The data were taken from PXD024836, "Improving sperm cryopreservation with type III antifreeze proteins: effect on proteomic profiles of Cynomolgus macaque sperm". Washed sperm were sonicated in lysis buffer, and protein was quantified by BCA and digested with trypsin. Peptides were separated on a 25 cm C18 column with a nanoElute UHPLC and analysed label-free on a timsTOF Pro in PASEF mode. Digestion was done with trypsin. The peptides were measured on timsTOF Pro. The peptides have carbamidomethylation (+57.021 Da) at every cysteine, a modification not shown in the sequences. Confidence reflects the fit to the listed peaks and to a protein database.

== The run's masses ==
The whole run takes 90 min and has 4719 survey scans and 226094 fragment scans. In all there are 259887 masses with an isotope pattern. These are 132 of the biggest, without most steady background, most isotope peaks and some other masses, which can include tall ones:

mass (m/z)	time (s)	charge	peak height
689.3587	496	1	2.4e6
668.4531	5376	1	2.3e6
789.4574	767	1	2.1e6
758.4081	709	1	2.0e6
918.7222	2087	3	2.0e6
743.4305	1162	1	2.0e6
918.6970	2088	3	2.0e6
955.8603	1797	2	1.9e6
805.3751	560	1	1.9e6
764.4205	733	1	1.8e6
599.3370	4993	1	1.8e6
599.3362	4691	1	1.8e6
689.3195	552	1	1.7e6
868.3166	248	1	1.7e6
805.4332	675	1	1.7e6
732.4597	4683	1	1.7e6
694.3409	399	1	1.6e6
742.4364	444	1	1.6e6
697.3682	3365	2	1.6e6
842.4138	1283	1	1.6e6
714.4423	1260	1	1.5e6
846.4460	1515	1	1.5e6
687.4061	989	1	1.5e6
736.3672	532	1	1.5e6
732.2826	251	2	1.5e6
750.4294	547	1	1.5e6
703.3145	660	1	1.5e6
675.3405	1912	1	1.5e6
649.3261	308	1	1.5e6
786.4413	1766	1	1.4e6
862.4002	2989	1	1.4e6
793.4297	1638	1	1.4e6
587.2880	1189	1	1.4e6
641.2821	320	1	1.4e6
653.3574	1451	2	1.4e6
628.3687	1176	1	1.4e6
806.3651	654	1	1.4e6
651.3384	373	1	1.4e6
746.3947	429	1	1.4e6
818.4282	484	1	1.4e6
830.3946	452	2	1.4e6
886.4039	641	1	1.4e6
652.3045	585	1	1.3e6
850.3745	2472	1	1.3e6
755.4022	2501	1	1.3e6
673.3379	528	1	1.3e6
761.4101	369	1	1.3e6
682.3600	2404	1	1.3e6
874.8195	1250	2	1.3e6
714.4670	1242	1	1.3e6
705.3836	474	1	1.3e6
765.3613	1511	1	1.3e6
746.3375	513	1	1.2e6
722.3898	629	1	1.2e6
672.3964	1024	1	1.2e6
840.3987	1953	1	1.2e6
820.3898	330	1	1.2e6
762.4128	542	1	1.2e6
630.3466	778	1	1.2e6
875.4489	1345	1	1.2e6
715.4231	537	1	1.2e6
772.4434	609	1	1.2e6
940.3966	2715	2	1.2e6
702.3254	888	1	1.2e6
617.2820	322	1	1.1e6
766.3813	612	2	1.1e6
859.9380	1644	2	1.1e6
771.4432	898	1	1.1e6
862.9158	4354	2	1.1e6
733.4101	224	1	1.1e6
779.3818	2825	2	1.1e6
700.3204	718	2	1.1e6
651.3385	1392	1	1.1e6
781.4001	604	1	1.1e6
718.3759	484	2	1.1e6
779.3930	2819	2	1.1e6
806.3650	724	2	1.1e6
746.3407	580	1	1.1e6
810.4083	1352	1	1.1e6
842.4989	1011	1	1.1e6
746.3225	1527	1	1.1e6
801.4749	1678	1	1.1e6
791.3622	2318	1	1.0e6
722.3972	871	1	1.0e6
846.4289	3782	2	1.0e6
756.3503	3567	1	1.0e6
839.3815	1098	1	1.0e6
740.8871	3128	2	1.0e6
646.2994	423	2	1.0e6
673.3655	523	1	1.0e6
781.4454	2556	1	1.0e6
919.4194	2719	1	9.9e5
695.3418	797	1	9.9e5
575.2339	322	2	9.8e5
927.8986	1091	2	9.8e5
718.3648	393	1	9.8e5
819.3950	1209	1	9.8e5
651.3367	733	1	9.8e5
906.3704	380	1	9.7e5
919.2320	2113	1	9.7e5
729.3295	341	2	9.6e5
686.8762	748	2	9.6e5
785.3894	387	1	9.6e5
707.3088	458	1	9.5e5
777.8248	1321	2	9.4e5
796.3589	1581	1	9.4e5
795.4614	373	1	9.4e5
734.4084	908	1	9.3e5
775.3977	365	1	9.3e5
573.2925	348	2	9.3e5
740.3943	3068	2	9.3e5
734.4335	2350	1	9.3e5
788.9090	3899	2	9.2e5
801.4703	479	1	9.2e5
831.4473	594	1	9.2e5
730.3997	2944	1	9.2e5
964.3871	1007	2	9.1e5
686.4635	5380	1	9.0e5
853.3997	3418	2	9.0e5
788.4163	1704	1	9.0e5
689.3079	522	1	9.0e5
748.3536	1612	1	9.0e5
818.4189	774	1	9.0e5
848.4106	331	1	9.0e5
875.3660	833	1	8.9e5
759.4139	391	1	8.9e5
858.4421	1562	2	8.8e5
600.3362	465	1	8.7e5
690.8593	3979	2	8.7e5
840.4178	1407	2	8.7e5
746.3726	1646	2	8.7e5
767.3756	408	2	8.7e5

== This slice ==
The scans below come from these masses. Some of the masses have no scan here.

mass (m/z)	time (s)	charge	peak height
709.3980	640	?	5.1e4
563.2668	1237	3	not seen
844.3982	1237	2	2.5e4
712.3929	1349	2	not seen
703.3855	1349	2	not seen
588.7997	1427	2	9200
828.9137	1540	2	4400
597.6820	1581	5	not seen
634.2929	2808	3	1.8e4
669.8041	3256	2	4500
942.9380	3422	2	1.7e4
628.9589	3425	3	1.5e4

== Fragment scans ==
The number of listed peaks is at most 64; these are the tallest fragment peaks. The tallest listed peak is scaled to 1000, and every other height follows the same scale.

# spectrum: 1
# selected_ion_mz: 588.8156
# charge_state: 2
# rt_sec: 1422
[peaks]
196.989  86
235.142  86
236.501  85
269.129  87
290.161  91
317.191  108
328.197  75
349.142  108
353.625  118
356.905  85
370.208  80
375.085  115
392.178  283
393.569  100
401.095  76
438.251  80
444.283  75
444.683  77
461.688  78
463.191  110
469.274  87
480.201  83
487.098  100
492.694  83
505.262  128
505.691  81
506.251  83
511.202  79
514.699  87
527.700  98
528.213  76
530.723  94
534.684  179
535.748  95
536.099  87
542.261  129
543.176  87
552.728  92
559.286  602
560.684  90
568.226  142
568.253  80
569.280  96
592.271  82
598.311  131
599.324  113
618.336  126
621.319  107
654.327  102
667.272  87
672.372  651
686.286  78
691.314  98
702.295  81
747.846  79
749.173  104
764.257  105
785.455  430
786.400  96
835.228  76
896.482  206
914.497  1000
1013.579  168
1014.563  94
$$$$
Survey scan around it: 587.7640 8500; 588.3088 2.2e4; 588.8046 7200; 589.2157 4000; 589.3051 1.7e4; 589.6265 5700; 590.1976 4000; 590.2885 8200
Best hit: YVELINQAAR
Confidence: 99%
Annotation:
235.142: a2
317.191: y3
392.178: b3
469.274: internal LINQ
505.262: b4
542.261: y5-NH3
559.286: y5
672.372: y6
785.455: y7
896.482: y8-H2O
914.497: y8

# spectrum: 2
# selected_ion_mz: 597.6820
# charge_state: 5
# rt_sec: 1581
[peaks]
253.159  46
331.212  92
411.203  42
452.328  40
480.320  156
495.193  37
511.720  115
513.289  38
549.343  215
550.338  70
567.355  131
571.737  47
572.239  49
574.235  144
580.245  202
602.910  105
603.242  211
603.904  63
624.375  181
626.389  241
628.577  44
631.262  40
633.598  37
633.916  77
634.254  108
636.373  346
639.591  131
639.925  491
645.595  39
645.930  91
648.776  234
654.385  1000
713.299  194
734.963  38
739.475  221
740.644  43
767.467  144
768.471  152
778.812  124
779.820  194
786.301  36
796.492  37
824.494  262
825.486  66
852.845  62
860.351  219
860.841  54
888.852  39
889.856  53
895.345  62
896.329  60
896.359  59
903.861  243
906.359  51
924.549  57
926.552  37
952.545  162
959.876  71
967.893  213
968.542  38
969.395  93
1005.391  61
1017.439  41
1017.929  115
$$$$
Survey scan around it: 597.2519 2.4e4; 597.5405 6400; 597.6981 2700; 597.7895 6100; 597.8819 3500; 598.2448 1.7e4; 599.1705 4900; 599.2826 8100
Best hit: IRPISSIGQVQSYMEHYCNSSTDRR
Confidence: 90%
Annotation:
331.212: y2
452.328: a4
480.320: b4
549.343: b5-H2O
567.355: b5
626.389: a6
636.373: b6-H2O
654.385: b6
739.475: a7
767.467: b7
796.492: a8
824.494: b8
924.549: a9
952.545: b9

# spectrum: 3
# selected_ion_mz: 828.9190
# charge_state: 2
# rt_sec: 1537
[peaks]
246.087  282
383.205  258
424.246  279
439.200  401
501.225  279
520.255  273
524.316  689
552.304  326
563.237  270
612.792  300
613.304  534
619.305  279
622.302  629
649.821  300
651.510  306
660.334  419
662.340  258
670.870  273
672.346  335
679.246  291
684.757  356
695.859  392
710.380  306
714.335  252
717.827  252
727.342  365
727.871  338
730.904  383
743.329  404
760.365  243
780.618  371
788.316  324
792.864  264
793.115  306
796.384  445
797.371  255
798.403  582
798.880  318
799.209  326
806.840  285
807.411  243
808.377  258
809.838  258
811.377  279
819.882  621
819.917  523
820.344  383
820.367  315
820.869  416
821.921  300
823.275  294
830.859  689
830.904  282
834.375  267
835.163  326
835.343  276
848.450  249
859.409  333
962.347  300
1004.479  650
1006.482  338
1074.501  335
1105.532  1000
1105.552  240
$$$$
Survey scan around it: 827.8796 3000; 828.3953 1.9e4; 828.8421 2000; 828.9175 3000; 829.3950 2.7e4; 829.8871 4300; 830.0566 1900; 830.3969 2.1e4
Best hit: TTLVHTGISDITENR
Confidence: 60%
Other candidates: something else, 40%
Annotation:
524.316: a5
552.304: b5
612.792: y11-H2O++
613.304: y11-NH3++
662.340: y12-H2O++
710.380: b7
727.871: y13++
819.917: parent-H2O++
1105.552: y10

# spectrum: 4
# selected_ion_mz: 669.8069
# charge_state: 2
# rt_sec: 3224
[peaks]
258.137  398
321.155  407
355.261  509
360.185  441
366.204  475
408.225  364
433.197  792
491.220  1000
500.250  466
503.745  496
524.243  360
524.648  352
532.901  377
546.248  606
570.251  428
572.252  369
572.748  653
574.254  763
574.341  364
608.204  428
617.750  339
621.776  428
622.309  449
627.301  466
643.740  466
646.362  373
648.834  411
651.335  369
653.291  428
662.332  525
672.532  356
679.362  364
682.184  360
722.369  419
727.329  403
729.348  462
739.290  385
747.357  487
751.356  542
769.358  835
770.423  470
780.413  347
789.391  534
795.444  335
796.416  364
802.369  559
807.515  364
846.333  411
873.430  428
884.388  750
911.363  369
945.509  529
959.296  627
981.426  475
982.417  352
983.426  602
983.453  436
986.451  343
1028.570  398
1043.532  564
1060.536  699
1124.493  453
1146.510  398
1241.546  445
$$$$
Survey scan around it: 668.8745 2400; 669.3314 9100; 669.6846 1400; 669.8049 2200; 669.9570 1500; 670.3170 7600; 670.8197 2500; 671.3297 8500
Best hit: PPYPDTACVYR
Confidence: 99%
Annotation:
321.155: y2-NH3
491.220: y8++
570.251: b5
572.748: y9++
653.291: b6-H2O
751.356: y6-H2O
769.358: y6
884.388: y7
981.426: y8
983.426: b9-H2O
1241.546: y10

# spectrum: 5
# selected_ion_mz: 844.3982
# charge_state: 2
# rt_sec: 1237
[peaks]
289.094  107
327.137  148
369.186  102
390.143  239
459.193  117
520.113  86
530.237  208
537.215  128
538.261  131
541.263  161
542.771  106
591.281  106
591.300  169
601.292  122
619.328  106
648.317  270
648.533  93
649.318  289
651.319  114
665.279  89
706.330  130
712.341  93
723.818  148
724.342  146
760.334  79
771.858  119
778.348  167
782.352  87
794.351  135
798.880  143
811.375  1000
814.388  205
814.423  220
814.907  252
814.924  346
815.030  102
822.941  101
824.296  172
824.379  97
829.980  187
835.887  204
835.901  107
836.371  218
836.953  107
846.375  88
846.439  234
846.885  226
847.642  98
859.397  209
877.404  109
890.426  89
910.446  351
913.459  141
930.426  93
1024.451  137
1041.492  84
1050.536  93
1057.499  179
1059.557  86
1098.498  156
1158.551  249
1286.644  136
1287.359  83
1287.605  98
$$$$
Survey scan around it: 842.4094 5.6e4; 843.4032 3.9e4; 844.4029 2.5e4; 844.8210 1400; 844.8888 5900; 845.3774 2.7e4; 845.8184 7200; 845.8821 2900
Best hit: AGLCQTFVYGGCRAK
Confidence: 90%
Annotation:
390.143: internal CQT
530.237: b5
591.300: y5
648.317: y6
723.818: y12++
760.334: b7-H2O
771.858: y13-NH3++
778.348: b7
794.351: y7-NH3
811.375: y7
835.887: parent-NH3++
859.397: b8-H2O
877.404: b8
910.446: y8
1057.499: y9
1158.551: y10
1286.644: y11

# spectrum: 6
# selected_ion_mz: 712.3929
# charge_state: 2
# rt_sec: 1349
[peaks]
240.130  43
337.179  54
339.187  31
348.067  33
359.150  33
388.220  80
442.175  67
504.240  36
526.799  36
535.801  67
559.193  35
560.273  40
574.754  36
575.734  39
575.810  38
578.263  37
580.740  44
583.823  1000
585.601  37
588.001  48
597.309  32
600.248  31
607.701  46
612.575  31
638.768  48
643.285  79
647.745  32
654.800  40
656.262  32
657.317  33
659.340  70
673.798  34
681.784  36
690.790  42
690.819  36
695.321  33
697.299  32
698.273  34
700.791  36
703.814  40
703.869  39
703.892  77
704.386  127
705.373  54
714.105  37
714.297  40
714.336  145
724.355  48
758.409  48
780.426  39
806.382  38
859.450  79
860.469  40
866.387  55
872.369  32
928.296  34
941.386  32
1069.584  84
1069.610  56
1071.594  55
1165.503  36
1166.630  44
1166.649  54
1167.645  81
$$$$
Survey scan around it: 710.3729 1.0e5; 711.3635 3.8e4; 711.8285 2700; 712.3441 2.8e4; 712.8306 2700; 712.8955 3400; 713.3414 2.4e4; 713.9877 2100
Best hit: EKPPITVVGDVGGR
Confidence: 90%
Annotation:
240.130: b2-H2O
337.179: b3-H2O
388.220: y4
560.273: y6
583.823: y12++
659.340: y7
703.869: parent-NH3++
758.409: y8
859.450: y9
1069.584: y11
1166.649: y12

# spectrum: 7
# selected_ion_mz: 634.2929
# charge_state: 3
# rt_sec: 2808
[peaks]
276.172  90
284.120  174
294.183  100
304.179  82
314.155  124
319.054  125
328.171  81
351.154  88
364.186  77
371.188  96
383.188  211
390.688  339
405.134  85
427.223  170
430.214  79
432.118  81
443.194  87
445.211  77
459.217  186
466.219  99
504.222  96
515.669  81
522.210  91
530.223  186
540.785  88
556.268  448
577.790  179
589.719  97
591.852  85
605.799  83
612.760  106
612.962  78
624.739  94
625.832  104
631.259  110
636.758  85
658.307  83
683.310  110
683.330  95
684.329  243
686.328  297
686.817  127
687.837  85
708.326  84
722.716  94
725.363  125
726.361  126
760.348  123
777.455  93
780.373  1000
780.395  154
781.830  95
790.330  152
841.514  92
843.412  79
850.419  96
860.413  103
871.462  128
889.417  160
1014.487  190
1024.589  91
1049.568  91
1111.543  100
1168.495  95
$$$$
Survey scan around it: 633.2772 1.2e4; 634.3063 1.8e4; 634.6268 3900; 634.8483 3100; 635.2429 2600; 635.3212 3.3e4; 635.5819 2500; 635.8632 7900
Best hit: PADVM[Oxidation]PYPPHPPCPPGR
Confidence: 99%
Annotation:
284.120: b3
383.188: b4
390.688: y7++
459.217: y8++
530.223: b5
556.268: y10++
612.962: parent-CH4SO+++
658.307: b12++
683.330: y6
686.328: y12++
780.373: y7
790.330: b7
1014.487: y9
1111.543: y10

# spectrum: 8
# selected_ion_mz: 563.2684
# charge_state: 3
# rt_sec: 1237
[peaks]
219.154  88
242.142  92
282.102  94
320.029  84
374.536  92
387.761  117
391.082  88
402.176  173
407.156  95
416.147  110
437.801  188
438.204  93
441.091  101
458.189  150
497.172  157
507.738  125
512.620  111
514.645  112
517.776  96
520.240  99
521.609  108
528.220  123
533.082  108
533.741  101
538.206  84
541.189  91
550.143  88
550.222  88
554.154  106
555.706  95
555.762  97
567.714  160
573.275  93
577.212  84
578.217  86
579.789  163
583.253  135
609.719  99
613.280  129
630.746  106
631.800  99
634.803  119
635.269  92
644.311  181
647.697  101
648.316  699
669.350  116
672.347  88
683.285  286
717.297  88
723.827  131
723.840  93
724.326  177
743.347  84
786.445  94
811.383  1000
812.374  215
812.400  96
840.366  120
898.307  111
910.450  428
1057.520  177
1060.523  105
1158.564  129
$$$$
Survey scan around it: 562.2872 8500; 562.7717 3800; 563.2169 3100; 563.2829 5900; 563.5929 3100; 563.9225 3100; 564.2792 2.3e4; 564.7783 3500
The same neutral mass as scan 5, in a different charge state and at about the same time. The peaks in common include scan 5's y6, y7, y8, y9 and y10.
Best hit: AGLCQTFVYGGCRAK
Confidence: 99%
Annotation:
402.176: b4
579.789: y10++
613.280: b6-H2O
634.803: y11-H2O++
648.316: y6
723.840: y12++
811.383: y7
910.450: y8
1057.520: y9
1158.564: y10

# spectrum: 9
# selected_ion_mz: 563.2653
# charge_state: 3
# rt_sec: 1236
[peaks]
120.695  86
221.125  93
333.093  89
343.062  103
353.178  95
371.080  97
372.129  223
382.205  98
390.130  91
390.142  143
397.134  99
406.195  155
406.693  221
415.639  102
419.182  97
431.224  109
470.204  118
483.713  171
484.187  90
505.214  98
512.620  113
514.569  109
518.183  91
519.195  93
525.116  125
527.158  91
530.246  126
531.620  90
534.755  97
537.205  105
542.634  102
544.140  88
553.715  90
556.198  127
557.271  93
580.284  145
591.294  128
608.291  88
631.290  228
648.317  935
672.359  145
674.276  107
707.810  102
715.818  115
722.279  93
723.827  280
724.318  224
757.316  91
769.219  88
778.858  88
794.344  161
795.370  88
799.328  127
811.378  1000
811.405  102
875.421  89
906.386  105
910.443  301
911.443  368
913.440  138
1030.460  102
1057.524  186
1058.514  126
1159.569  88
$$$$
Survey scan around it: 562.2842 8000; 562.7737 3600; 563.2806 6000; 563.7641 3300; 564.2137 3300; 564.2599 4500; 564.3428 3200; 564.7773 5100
The same neutral mass as scan 5, at another charge and at about the same time. Shared peaks include scan 5's b5, y5, y6, y7, y8 and y12++.
Best hit: AGLCQTFVYGGCRAK
Confidence: 99%
Annotation:
372.129: internal CQT-H2O
390.142: internal CQT
406.195: y7++
530.246: b5
537.205: internal CQTF
557.271: parent-H2O+++
591.294: y5
631.290: b6
648.317: y6
723.827: y12++
794.344: y7-NH3
811.378: y7
910.443: y8
1057.524: y9

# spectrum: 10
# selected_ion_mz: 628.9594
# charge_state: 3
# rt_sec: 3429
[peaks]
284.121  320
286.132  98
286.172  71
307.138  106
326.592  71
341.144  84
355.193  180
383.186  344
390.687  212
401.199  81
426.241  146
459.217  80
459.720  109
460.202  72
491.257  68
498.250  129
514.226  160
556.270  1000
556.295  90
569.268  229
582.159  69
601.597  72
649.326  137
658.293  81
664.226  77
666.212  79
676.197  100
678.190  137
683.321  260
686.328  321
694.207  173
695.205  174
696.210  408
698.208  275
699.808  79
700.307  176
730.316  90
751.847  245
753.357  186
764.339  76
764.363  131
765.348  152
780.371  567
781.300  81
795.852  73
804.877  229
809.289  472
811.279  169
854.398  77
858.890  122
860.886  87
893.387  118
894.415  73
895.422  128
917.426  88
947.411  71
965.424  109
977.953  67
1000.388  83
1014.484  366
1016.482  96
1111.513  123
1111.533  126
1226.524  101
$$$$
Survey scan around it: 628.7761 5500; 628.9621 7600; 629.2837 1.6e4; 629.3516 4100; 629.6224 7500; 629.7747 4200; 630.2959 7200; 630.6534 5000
Against scan 7, the neutral mass is about 16.00 Da lighter. Recurring here: scan 7's y6, y7, y7++, y8++, y9, y10, y10++ and y12++. Shifted by that mass: that scan's b5 to 514.226.
Best hit: PADVMPYPPHPPCPPGR
Confidence: 99%
Annotation:
284.121: b3
355.193: a4
383.186: b4
390.687: y7++
426.241: y4
459.217: y8++
514.226: b5
556.270: y10++
683.321: y6
686.328: y12++
730.316: b13++
751.847: y13++
780.371: y7
858.890: y15++
894.415: y16++
917.426: y8
1014.484: y9
1111.533: y10

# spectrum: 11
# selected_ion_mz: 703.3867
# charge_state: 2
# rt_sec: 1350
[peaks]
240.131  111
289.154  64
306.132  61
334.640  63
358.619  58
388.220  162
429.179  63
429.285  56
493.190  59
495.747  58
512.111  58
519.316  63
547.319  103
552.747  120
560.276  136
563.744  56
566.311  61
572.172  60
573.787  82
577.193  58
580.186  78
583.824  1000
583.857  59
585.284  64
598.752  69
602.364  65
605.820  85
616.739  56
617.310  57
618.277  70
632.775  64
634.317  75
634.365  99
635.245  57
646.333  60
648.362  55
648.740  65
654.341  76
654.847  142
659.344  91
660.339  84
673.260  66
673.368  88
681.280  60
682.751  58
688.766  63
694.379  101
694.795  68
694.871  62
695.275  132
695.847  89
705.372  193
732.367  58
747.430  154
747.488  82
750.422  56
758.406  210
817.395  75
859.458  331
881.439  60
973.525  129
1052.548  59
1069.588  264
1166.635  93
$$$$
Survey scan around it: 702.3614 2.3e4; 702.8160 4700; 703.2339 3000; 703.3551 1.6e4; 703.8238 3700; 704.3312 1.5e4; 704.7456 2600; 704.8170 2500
Best hit: [Glu->pyro-Glu]-EKPPITVVGDVGGR
Confidence: 40%
Other candidates: something else, 60%
Annotation:
240.131: b2
289.154: y3
388.220: y4
547.319: b5
560.276: y6
583.824: y12++
648.362: b6
659.344: y7
694.379: parent-H2O++
694.871: parent-NH3++
747.430: b7
758.406: y8
859.458: y9
1052.548: y11-NH3
1069.588: y11
1166.635: y12

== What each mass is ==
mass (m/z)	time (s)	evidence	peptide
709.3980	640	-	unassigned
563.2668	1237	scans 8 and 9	AGLCQTFVYGGCRAK
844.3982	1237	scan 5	AGLCQTFVYGGCRAK
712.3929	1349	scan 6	EKPPITVVGDVGGR
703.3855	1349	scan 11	[Glu->pyro-Glu]-EKPPITVVGDVGGR (only a guess)
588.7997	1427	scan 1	YVELINQAAR
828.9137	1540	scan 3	TTLVHTGISDITENR (uncertain)
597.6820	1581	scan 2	IRPISSIGQVQSYMEHYCNSSTDRR
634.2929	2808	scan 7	PADVM[Oxidation]PYPPHPPCPPGR
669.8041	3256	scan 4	PPYPDTACVYR
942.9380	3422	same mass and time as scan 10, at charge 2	PADVMPYPPHPPCPPGR
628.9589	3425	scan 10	PADVMPYPPHPPCPPGR